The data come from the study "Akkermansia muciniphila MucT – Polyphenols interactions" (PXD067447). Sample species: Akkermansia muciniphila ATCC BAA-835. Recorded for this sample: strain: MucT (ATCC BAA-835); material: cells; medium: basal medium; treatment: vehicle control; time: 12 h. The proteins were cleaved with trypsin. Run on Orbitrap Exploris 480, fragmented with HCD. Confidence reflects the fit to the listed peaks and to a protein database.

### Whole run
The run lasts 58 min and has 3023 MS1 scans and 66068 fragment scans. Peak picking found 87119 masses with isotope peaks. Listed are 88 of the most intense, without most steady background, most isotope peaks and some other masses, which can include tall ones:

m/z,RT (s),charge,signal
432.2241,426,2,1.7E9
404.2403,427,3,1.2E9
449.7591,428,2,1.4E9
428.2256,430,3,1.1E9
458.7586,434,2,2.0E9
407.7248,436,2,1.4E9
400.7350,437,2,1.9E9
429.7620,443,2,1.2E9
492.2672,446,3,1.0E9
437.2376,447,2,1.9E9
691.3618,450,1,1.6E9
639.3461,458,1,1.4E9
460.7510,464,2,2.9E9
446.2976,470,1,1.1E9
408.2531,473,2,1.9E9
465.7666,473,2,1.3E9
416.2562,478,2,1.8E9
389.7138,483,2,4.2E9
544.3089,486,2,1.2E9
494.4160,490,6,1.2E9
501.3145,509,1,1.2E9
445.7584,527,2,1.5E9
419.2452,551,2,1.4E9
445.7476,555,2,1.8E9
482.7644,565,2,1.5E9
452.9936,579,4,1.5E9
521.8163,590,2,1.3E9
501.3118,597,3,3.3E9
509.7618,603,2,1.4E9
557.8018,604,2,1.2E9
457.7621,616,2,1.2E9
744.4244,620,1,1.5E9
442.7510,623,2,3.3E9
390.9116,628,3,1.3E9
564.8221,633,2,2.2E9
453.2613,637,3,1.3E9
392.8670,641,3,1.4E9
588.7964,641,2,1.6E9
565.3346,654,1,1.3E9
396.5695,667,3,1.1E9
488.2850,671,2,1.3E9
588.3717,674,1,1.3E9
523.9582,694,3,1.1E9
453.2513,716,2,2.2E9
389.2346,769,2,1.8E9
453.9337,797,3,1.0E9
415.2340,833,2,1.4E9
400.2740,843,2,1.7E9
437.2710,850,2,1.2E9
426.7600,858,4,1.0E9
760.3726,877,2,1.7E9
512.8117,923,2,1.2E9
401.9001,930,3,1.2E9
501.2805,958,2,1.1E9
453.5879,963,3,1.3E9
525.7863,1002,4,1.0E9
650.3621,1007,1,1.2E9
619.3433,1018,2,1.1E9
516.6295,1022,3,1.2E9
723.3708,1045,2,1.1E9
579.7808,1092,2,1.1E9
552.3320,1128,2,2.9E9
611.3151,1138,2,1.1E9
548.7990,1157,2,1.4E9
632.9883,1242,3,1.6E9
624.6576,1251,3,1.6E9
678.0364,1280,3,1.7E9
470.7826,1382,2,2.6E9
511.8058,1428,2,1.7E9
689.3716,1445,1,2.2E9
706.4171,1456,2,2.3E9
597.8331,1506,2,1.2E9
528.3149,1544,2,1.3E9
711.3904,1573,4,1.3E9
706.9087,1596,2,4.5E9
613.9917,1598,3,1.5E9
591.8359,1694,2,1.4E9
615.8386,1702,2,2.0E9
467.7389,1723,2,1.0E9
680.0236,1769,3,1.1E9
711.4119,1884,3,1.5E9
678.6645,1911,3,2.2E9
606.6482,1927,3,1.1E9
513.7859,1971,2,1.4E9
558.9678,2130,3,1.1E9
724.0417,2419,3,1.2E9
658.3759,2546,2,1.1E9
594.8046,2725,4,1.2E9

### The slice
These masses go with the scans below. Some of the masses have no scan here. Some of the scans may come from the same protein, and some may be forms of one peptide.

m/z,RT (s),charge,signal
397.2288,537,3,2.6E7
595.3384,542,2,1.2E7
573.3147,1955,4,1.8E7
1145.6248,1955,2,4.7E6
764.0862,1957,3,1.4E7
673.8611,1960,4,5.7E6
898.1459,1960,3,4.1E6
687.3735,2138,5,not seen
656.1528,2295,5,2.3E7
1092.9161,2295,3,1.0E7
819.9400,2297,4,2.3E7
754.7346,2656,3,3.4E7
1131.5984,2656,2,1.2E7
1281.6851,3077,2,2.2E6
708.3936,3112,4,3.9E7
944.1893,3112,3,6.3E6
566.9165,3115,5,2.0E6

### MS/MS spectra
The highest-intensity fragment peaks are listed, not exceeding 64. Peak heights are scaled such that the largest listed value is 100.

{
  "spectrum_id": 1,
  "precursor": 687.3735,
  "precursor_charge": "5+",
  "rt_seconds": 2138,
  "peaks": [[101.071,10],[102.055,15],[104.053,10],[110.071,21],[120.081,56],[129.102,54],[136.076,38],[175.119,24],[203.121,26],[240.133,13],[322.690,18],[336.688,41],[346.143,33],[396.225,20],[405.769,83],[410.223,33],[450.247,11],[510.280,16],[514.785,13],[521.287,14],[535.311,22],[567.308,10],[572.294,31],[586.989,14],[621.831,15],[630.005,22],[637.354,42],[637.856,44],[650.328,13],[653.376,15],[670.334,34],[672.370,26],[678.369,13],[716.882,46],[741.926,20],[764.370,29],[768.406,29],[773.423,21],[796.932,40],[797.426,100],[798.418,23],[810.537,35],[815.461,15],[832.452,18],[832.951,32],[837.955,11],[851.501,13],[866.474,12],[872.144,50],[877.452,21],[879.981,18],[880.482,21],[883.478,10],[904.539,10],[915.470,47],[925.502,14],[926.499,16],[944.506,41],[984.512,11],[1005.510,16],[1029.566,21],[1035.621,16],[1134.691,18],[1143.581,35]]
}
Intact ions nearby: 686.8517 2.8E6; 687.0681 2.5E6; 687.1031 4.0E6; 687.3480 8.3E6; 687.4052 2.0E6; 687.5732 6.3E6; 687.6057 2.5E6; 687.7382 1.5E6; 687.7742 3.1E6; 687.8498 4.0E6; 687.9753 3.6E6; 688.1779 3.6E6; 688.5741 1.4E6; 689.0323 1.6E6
Identified fragments: 175.119 y1 +R | 450.247 y3 +FQ | 521.287 y4 +A | 650.328 y5 +E | 764.370 y6 +N | 877.452 y7 +I | 1005.510 y8 +Q | 567.308 y9(2+) +K | 716.882 y12(2+) +GIE | 773.423 y13(2+) +L | 872.144 y22(3+) | 535.311 b4 | 672.370 b5 +H | 336.688 b5(2+) | 410.223 b6(2+) +F | 741.926 b12(2+) | 815.461 b13(2+) +F | 879.981 b14(2+) +E | 586.989 b14(3+) | 944.506 b15(2+) +E | 630.005 b15(3+) | 1029.566 b17(2+) +LG | 101.071 imm(Q) | 102.055 imm(E) | 110.071 imm(H) | 120.081 imm(F) | 880.482 b14(2+) 13C
First choice: RHIQHFPVRTPIFEELGIEKQINEAFQR 0.99
Probable co-eluting peptide: RPELLLELAVKGMVPHTR/3 at m/z 687.07, with 510.280 y4 | 851.501 b7 | 925.502 y8 | 1035.621 b9 | 1134.691 b10

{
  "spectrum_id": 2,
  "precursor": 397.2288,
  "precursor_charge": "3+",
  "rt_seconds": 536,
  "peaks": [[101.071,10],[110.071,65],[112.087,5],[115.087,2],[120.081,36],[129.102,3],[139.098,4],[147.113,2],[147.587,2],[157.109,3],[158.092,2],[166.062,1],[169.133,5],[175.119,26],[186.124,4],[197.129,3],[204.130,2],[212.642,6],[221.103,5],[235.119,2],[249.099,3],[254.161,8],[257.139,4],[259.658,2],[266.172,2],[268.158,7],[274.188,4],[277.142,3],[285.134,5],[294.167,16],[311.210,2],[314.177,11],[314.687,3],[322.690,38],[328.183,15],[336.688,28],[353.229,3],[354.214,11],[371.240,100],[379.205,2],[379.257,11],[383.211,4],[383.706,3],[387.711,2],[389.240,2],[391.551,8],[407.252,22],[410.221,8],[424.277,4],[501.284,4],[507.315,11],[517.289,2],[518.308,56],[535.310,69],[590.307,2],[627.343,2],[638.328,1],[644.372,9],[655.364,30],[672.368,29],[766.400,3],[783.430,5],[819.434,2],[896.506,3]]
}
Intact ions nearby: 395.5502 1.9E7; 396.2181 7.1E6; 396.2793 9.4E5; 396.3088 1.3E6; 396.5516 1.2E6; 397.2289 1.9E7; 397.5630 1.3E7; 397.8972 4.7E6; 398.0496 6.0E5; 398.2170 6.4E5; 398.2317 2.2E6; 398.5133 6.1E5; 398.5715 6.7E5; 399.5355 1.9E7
Compared with scan 1, the neutral mass is about 2243.17 Da lighter. Recurring here: scan 1's b4, b5, b5(2+), b6(2+) and y1.
Identified fragments: 175.119 y1 +R | 274.188 y2 +V | 371.240 y3 +P | 186.124 y3(2+) | 518.308 y4 +F | 259.658 y4(2+) | 655.364 y5 +H | 328.183 y5(2+) | 783.430 y6 +Q | 896.506 y7 +I | 517.289 y8(2+) +H | 294.167 b2 +RH | 147.587 b2(2+) | 407.252 b3 +I | 204.130 b3(2+) | 535.310 b4 +Q | 268.158 b4(2+) | 672.368 b5 +H | 336.688 b5(2+) | 819.434 b6 +F | 410.221 b6(2+) | 157.109 y1-18 | 158.092 y1-17 | 353.229 y3-18 | 354.214 y3-17 | 501.284 y4-17 | 766.400 y6-17 | 383.706 y6-17(2+) | 277.142 b2-17 | 389.240 b3-18 | 266.172 a2 | 379.257 a3 | 507.315 a4 | 644.372 a5 | 391.551 prec-17(3+) | 169.133 internal-PV-28 | 197.129 internal-PV | 257.139 internal-HF-28 | 285.134 internal-HF | 379.205 internal-HIQ | 101.071 imm(Q) | 110.071 imm(H) | 112.087 imm(R-17) | 120.081 imm(F)
First choice: RHIQHFPVR 0.99

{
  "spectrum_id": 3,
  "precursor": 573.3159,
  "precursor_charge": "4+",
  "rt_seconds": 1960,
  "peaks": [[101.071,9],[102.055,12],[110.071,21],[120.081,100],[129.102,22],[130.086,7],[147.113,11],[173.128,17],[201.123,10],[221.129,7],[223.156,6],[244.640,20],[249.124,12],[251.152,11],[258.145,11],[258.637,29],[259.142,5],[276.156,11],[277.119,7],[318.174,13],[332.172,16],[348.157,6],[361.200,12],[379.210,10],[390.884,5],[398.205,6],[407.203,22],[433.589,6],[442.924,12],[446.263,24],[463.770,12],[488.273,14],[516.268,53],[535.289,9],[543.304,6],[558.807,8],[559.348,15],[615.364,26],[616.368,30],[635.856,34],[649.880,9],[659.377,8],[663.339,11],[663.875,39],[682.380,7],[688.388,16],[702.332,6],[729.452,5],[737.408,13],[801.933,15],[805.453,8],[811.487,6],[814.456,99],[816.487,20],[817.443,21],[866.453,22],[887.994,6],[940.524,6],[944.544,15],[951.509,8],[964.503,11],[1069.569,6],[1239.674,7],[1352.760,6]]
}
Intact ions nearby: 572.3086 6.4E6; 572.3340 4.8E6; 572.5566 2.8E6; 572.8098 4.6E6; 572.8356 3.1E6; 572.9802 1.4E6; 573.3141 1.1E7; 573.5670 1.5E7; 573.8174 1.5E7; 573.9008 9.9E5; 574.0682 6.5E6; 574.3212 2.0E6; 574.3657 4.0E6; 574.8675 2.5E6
Identified fragments: 147.113 y1 +K | 276.156 y2 +E | 446.263 y4 +GI | 559.348 y5 +L | 688.388 y6 +E | 817.443 y7 +E | 964.503 y8 +F | 814.456 y14(2+) | 543.304 y14(3+) | 887.994 y15(2+) +F | 251.152 b2 +HI | 379.210 b3 +Q | 516.268 b4 +H | 258.637 b4(2+) | 663.339 b5 +F | 332.172 b5(2+) | 558.807 b9(2+) | 663.875 b11(2+) +PI | 442.924 b11(3+) | 737.408 b12(2+) +F | 801.933 b13(2+) +E | 866.453 b14(2+) +E | 951.509 b16(2+) +LG | 129.102 y1-18 | 130.086 y1-17 | 258.145 y2-18 | 805.453 y14-18(2+) | 361.200 b3-18 | 223.156 a2 | 488.273 a4 | 249.124 internal-FE-28 | 277.119 internal-FE | 101.071 imm(Q) | 102.055 imm(E) | 110.071 imm(H) | 120.081 imm(F)
First choice: HIQHFPVRTPIFEELGIEK 0.99

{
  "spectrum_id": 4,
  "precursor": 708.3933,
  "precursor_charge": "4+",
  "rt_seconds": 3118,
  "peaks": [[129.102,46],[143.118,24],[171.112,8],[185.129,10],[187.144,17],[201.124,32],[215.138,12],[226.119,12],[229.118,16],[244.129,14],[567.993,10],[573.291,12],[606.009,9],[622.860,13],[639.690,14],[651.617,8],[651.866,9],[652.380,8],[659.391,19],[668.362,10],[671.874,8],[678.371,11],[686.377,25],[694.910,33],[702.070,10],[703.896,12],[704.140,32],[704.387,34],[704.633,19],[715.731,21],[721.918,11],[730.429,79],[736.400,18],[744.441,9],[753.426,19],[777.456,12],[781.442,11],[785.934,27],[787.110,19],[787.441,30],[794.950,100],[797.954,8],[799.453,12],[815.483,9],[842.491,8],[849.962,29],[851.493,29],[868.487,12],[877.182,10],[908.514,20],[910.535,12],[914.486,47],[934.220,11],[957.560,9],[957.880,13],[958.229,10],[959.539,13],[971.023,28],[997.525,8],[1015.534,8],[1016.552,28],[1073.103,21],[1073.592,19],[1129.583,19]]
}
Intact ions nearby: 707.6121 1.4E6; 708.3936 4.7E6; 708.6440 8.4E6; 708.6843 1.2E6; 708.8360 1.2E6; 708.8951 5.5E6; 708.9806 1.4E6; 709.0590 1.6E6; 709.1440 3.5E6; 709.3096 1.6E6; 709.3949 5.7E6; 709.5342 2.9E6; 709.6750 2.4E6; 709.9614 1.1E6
Identified fragments: 659.391 y10(2+) | 694.910 y11(2+) +A | 730.429 y12(2+) +A | 794.950 y13(2+) +E | 851.493 y14(2+) +L | 567.993 y14(3+) | 908.514 y15(2+) +N | 606.009 y15(3+) | 639.690 y16(3+) +T | 1016.552 y17(2+) +D | 1073.103 y18(2+) +L | 715.731 y18(3+) | 753.426 y19(3+) +I | 787.110 y20(3+) +T | 229.118 b2 +DL | 573.291 b5 +DKT | 686.377 b6 +I | 799.453 b7 +L | 914.486 b8 +D | 1015.534 b9 +T | 1129.583 b10 +N | 721.918 y12-17(2+) | 785.934 y13-18(2+) | 842.491 y14-18(2+) | 668.362 b6-18 | 781.442 b7-18 | 997.525 b9-18 | 201.124 a2 | 703.896 prec-18(4+) | 704.140 prec-17(4+) | 185.129 internal-IA | 187.144 internal-TI-28 | 215.138 internal-TI | 244.129 internal-DK | 704.387 prec-17(4+) 13C | 704.633 prec-17(4+) 13C2 | 787.441 y20(3+) 13C
First choice: DLDKTILDTNLEAAYEIARQLRLR 0.99

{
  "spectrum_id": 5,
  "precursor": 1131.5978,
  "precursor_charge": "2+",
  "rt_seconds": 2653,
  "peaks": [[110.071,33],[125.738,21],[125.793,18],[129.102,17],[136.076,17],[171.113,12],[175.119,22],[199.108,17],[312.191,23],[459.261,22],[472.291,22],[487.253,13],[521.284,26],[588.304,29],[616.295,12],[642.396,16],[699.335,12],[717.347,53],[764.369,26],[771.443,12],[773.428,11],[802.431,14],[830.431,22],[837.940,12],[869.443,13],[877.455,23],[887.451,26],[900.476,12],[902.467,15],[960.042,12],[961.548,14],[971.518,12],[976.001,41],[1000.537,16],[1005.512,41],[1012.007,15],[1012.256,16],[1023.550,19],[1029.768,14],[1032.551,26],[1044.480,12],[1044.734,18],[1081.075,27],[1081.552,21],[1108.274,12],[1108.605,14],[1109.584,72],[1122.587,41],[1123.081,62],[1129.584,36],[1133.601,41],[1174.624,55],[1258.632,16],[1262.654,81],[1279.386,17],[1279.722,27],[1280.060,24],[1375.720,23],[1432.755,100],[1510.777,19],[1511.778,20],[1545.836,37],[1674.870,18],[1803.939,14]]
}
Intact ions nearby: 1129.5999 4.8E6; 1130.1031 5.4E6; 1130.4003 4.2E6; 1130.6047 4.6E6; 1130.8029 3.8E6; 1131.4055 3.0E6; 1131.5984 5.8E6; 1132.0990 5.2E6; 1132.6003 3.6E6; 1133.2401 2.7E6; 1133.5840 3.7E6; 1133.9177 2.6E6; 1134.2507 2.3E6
Relative to scan 1, this peptide measures about 1170.65 Da lighter. The peaks in common include that scan's y1, y4, y6, y7, y8 and y13(2+).
Identified fragments: 175.119 y1 +R | 521.284 y4 +AFQ | 764.369 y6 +NE | 877.455 y7 +I | 1005.512 y8 +Q | 1133.601 y9 +K | 1262.654 y10 +E | 1432.755 y12 +GI | 1545.836 y13 +L | 773.428 y13(2+) | 1674.870 y14 +E | 837.940 y14(2+) | 1803.939 y15 +E | 902.467 y15(2+) | 976.001 y16(2+) +F | 1032.551 y17(2+) +I | 1081.075 y18(2+) +P | 199.108 b2 +TP | 312.191 b3 +I | 459.261 b4 +F | 588.304 b5 +E | 717.347 b6 +E | 830.431 b7 +L | 887.451 b8 +G | 1000.537 b9 +I | 1129.584 b10 +E | 699.335 b6-18 | 869.443 b8-18 | 171.113 a2 | 802.431 a7 | 1122.587 prec-18(2+) | 1123.081 prec-17(2+) | 487.253 internal-PIFE | 616.295 internal-PIFEE
First choice: TPIFEELGIEKQINEAFQR 0.99

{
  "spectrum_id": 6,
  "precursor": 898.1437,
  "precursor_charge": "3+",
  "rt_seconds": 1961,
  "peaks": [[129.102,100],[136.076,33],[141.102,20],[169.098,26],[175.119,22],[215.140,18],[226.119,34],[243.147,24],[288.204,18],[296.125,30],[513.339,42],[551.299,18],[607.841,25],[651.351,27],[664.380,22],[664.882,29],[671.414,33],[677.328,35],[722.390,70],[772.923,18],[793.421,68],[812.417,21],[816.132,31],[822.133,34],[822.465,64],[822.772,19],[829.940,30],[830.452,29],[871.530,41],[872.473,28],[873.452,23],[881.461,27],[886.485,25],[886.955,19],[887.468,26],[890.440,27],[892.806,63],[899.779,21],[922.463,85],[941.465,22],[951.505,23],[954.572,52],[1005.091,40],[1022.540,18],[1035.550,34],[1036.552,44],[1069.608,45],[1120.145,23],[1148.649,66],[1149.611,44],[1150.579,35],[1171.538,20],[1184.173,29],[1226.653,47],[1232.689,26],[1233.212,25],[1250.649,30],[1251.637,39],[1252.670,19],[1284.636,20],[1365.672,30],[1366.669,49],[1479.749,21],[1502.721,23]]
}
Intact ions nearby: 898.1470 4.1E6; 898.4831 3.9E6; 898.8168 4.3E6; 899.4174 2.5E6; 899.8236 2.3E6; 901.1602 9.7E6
Identified fragments: 175.119 y1 +R | 651.351 y5 | 722.390 y6 +A | 793.421 y7 +A | 922.463 y8 +E | 1035.550 y9 +L | 1149.611 y10 +N | 1250.649 y11 +T | 1365.672 y12 +D | 243.147 b2 +NK | 551.299 b10(2+) | 607.841 b11(2+) +I | 664.380 b12(2+) +L | 226.119 b2-17 | 136.076 imm(Y) | 664.882 b12(2+) 13C | 1036.552 y9 13C | 1366.669 y12 13C
First choice: NKGTKDLDKTILDTNLEAAYEIAR 0.99

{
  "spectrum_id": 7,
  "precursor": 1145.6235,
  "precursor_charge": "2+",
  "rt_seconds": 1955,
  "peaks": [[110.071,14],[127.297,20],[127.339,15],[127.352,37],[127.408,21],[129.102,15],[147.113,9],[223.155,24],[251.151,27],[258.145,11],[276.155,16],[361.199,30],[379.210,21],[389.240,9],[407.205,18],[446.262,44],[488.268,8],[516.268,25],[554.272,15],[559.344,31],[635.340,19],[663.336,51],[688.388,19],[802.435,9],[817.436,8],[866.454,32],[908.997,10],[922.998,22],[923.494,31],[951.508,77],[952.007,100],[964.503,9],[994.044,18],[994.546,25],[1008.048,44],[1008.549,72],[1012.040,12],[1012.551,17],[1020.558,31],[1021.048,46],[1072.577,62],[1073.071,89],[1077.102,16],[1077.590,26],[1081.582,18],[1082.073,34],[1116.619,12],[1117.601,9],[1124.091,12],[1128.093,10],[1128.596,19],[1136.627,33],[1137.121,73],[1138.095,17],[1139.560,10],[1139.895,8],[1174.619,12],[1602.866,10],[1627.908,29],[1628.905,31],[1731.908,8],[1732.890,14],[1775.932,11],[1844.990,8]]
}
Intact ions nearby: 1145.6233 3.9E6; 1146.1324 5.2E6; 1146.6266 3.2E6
The same neutral mass as scan 3, at another charge and at about the same time. Recurring here: scan 3's b16(2+), y1, y2, y4, y5, y6, y7 and y8.
Identified fragments: 147.113 y1 +K | 276.155 y2 +E | 389.240 y3 +I | 446.262 y4 +G | 559.344 y5 +L | 688.388 y6 +E | 817.436 y7 +E | 964.503 y8 +F | 1077.590 y9 +I | 1174.619 y10 +P | 1627.908 y14 | 1020.558 y17(2+) +QHF | 1077.102 y18(2+) +I | 251.151 b2 +HI | 379.210 b3 +Q | 516.268 b4 +H | 663.336 b5 +F | 1116.619 b9 | 1602.866 b13 | 1731.908 b14 +E | 866.454 b14(2+) | 1844.990 b15 +L | 922.998 b15(2+) | 951.508 b16(2+) +G | 1008.048 b17(2+) +I | 1072.577 b18(2+) +E | 129.102 y1-18 | 258.145 y2-18 | 1012.040 y17-17(2+) | 361.199 b3-18 | 223.155 a2 | 635.340 a5 | 1136.627 prec-18(2+) | 1137.121 prec-17(2+) | 110.071 imm(H) | 923.494 b15(2+) 13C | 952.007 b16(2+) 13C | 1008.549 b17(2+) 13C | 1073.071 b18(2+) 13C | 1628.905 y14 13C
First choice: HIQHFPVRTPIFEELGIEK 0.99

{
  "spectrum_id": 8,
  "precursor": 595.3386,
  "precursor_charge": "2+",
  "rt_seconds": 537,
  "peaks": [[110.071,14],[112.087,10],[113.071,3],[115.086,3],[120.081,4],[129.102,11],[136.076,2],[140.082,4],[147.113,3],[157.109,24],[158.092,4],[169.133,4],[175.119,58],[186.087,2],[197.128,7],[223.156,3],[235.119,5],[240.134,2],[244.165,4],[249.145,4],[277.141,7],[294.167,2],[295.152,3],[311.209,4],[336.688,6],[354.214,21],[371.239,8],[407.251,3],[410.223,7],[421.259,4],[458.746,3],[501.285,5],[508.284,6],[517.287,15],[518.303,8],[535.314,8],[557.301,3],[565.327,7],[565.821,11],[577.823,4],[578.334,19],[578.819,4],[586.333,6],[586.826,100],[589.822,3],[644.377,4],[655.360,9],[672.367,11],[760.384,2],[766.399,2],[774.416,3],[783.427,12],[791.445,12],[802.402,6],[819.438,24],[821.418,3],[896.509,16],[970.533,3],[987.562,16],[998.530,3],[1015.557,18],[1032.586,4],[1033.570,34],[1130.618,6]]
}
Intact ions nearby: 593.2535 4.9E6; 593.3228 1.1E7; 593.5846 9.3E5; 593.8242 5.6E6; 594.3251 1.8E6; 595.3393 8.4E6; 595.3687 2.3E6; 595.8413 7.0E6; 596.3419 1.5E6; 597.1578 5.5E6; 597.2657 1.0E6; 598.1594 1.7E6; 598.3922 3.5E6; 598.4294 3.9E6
The same neutral mass as scan 2, in a different charge state and at about the same time. The peaks in common include that scan's b6(2+), y1, y3, y4, y5, y6, y7 and y8(2+).
Identified fragments: 175.119 y1 +R | 371.239 y3 +PV | 518.303 y4 +F | 655.360 y5 +H | 783.427 y6 +Q | 896.509 y7 +I | 1033.570 y8 +H | 517.287 y8(2+) | 294.167 b2 +RH | 407.251 b3 +I | 535.314 b4 +Q | 672.367 b5 +H | 336.688 b5(2+) | 819.438 b6 +F | 410.223 b6(2+) | 458.746 b7(2+) +P | 1015.557 b8 +V | 508.284 b8(2+) | 157.109 y1-18 | 158.092 y1-17 | 354.214 y3-17 | 501.285 y4-17 | 766.399 y6-17 | 277.141 b2-17 | 802.402 b6-17 | 998.530 b8-17 | 644.377 a5 | 791.445 a6 | 987.562 a8 | 586.333 prec-18(2+) | 586.826 prec-17(2+) | 169.133 internal-PV-28 | 197.128 internal-PV | 110.071 imm(H) | 112.087 imm(R-17) | 120.081 imm(F)
First choice: RHIQHFPVR 0.99

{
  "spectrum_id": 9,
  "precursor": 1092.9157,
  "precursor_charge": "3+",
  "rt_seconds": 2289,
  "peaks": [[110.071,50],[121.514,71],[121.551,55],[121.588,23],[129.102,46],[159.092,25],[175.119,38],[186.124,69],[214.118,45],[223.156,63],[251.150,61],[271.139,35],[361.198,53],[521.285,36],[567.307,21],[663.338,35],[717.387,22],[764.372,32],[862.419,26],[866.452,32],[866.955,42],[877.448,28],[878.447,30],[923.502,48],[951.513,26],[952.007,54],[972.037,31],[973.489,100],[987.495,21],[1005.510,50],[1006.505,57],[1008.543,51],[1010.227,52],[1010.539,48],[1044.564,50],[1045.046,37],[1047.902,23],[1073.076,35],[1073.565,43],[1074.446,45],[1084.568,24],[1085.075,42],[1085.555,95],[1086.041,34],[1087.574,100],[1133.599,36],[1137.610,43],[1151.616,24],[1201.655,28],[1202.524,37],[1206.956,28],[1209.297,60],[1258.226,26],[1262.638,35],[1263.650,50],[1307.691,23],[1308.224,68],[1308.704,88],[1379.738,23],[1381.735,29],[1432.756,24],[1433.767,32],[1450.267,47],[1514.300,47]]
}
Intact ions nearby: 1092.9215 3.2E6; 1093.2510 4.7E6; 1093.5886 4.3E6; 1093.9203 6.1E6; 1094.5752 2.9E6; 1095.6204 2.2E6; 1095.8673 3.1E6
Against scan 1, the neutral mass is about 156.11 Da lighter. The peaks in common include that scan's y1, y4, y6, y7, y8 and y9(2+). Moved by the same mass, divided by the ion's charge: scan 1's b15(2+) to 866.452 (b14(2+) here), b17(2+) to 951.513 (b16(2+) here).
Identified fragments: 175.119 y1 +R | 521.285 y4 +AFQ | 764.372 y6 +NE | 877.448 y7 +I | 1005.510 y8 +Q | 1133.599 y9 +K | 567.307 y9(2+) | 1262.638 y10 +E | 1432.756 y12 +GI | 1307.691 y22(2+) | 251.150 b2 +HI | 663.338 b5 +QHF | 866.452 b14(2+) | 951.513 b16(2+) +LG | 987.495 y8-18 | 361.198 b3-18 | 223.156 a2 | 110.071 imm(H) | 866.955 b14(2+) 13C | 878.447 y7 13C | 952.007 b16(2+) 13C | 1006.505 y8 13C | 1263.650 y10 13C | 1433.767 y12 13C
First choice: HIQHFPVRTPIFEELGIEKQINEAFQR 0.90

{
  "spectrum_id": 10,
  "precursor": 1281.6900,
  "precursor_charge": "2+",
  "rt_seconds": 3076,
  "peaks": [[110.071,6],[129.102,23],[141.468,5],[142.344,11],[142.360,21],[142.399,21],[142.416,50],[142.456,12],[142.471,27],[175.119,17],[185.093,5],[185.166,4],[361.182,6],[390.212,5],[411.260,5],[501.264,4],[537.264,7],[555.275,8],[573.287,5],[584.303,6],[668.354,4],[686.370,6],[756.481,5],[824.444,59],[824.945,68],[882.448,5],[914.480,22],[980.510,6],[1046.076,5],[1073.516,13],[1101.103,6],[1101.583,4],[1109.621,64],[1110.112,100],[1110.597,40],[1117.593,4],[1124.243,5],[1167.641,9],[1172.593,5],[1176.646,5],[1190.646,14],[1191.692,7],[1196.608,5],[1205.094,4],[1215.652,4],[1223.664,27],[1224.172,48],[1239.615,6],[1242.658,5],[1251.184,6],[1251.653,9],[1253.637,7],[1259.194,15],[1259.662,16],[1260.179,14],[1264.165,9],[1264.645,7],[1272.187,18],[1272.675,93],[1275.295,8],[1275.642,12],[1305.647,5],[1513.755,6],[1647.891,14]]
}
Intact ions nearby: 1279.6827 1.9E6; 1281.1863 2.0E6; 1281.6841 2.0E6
Identified fragments: 175.119 y1 +R | 756.481 y6 | 1190.646 y10 | 1647.891 y14 | 824.444 y14(2+) | 1109.621 y19(2+) | 1223.664 y21(2+) +LD | 573.287 b5 | 686.370 b6 +I | 914.480 b8 +LD | 1242.658 b11 +TNL | 1513.755 b14 +EAA | 1101.103 y19-17(2+) | 555.275 b5-18 | 668.354 b6-18 | 1272.187 prec-18(2+) | 1272.675 prec-17(2+) | 824.945 y14(2+) 13C | 1224.172 y21(2+) 13C
First choice: DLDKTILDTNLEAAYEIARQLR with an M+1 precursor 0.90

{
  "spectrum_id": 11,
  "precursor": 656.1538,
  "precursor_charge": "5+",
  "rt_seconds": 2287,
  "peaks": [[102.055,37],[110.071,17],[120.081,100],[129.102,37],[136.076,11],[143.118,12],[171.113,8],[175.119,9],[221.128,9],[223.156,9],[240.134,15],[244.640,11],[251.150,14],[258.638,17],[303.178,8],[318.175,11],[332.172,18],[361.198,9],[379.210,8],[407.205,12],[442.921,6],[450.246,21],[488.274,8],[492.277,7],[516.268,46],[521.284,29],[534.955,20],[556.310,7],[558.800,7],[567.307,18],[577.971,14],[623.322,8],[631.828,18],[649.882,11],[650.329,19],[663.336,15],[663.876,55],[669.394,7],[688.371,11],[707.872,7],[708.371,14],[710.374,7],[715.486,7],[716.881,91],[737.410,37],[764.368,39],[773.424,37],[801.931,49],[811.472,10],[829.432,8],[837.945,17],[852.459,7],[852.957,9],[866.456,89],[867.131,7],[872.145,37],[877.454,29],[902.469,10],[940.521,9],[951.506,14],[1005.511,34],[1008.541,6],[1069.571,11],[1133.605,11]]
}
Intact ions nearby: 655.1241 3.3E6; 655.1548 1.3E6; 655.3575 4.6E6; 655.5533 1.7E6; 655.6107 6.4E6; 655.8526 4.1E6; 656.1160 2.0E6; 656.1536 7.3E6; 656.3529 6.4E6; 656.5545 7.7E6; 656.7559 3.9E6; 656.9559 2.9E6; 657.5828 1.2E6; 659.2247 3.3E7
The same neutral mass as scan 9, at another charge and at about the same time. Recurring here: scan 9's b16(2+), y1, y4, y6, y7, y8, y9 and y9(2+).
Identified fragments: 175.119 y1 +R | 303.178 y2 +Q | 450.246 y3 +F | 521.284 y4 +A | 650.329 y5 +E | 764.368 y6 +N | 877.454 y7 +I | 1005.511 y8 +Q | 1133.605 y9 +K | 567.307 y9(2+) | 631.828 y10(2+) +E | 688.371 y11(2+) +I | 716.881 y12(2+) +G | 773.424 y13(2+) +L | 837.945 y14(2+) +E | 902.469 y15(2+) +E | 872.145 y22(3+) | 251.150 b2 +HI | 379.210 b3 +Q | 516.268 b4 +H | 258.638 b4(2+) | 663.336 b5 +F | 332.172 b5(2+) | 663.876 b11(2+) | 442.921 b11(3+) | 737.410 b12(2+) +F | 801.931 b13(2+) +E | 534.955 b13(3+) | 866.456 b14(2+) +E | 577.971 b14(3+) | 951.506 b16(2+) +LG | 623.322 y10-17(2+) | 707.872 y12-18(2+) | 708.371 y12-17(2+) | 829.432 y14-17(2+) | 361.198 b3-18 | 223.156 a2 | 488.274 a4 | 143.118 internal-LG-28 | 171.113 internal-LG | 102.055 imm(E) | 110.071 imm(H) | 120.081 imm(F)
First choice: HIQHFPVRTPIFEELGIEKQINEAFQR 0.99

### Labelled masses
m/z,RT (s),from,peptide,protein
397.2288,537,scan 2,RHIQHFPVR,Ribonuclease G (A0A2N8I1Y1)
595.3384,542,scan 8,RHIQHFPVR,Ribonuclease G (A0A2N8I1Y1)
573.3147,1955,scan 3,HIQHFPVRTPIFEELGIEK,Ribonuclease G (A0A2N8I1Y1)
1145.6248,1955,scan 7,HIQHFPVRTPIFEELGIEK,Ribonuclease G (A0A2N8I1Y1)
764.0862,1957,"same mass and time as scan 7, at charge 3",HIQHFPVRTPIFEELGIEK,Ribonuclease G (A0A2N8I1Y1)
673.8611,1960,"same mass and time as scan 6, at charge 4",NKGTKDLDKTILDTNLEAAYEIAR,Ribonuclease G (A0A2N8I1Y1)
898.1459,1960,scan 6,NKGTKDLDKTILDTNLEAAYEIAR,Ribonuclease G (A0A2N8I1Y1)
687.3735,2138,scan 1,RHIQHFPVRTPIFEELGIEKQINEAFQR,Ribonuclease G (A0A2N8I1Y1)
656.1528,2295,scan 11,HIQHFPVRTPIFEELGIEKQINEAFQR,Ribonuclease G (A0A2N8I1Y1)
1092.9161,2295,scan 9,HIQHFPVRTPIFEELGIEKQINEAFQR,Ribonuclease G (A0A2N8I1Y1)
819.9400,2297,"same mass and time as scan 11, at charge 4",HIQHFPVRTPIFEELGIEKQINEAFQR,Ribonuclease G (A0A2N8I1Y1)
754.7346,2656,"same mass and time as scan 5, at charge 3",TPIFEELGIEKQINEAFQR,Ribonuclease G (A0A2N8I1Y1)
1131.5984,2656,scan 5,TPIFEELGIEKQINEAFQR,Ribonuclease G (A0A2N8I1Y1)
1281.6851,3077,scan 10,DLDKTILDTNLEAAYEIARQLR with an M+1 precursor,Ribonuclease G (A0A2N8I1Y1)
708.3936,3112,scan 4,DLDKTILDTNLEAAYEIARQLRLR,Ribonuclease G (A0A2N8I1Y1)
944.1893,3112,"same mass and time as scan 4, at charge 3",DLDKTILDTNLEAAYEIARQLRLR,Ribonuclease G (A0A2N8I1Y1)
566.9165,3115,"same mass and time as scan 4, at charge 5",DLDKTILDTNLEAAYEIARQLRLR,Ribonuclease G (A0A2N8I1Y1)

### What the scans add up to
- Scans 1, 2, 3, 4, 5, 6, 7, 8, 9, 10 and 11: 8 peptides of Ribonuclease G (CXT95_07450, A0A2N8I1Y1). These scans cover residues 283-310 and 338-366 of its 531 residues.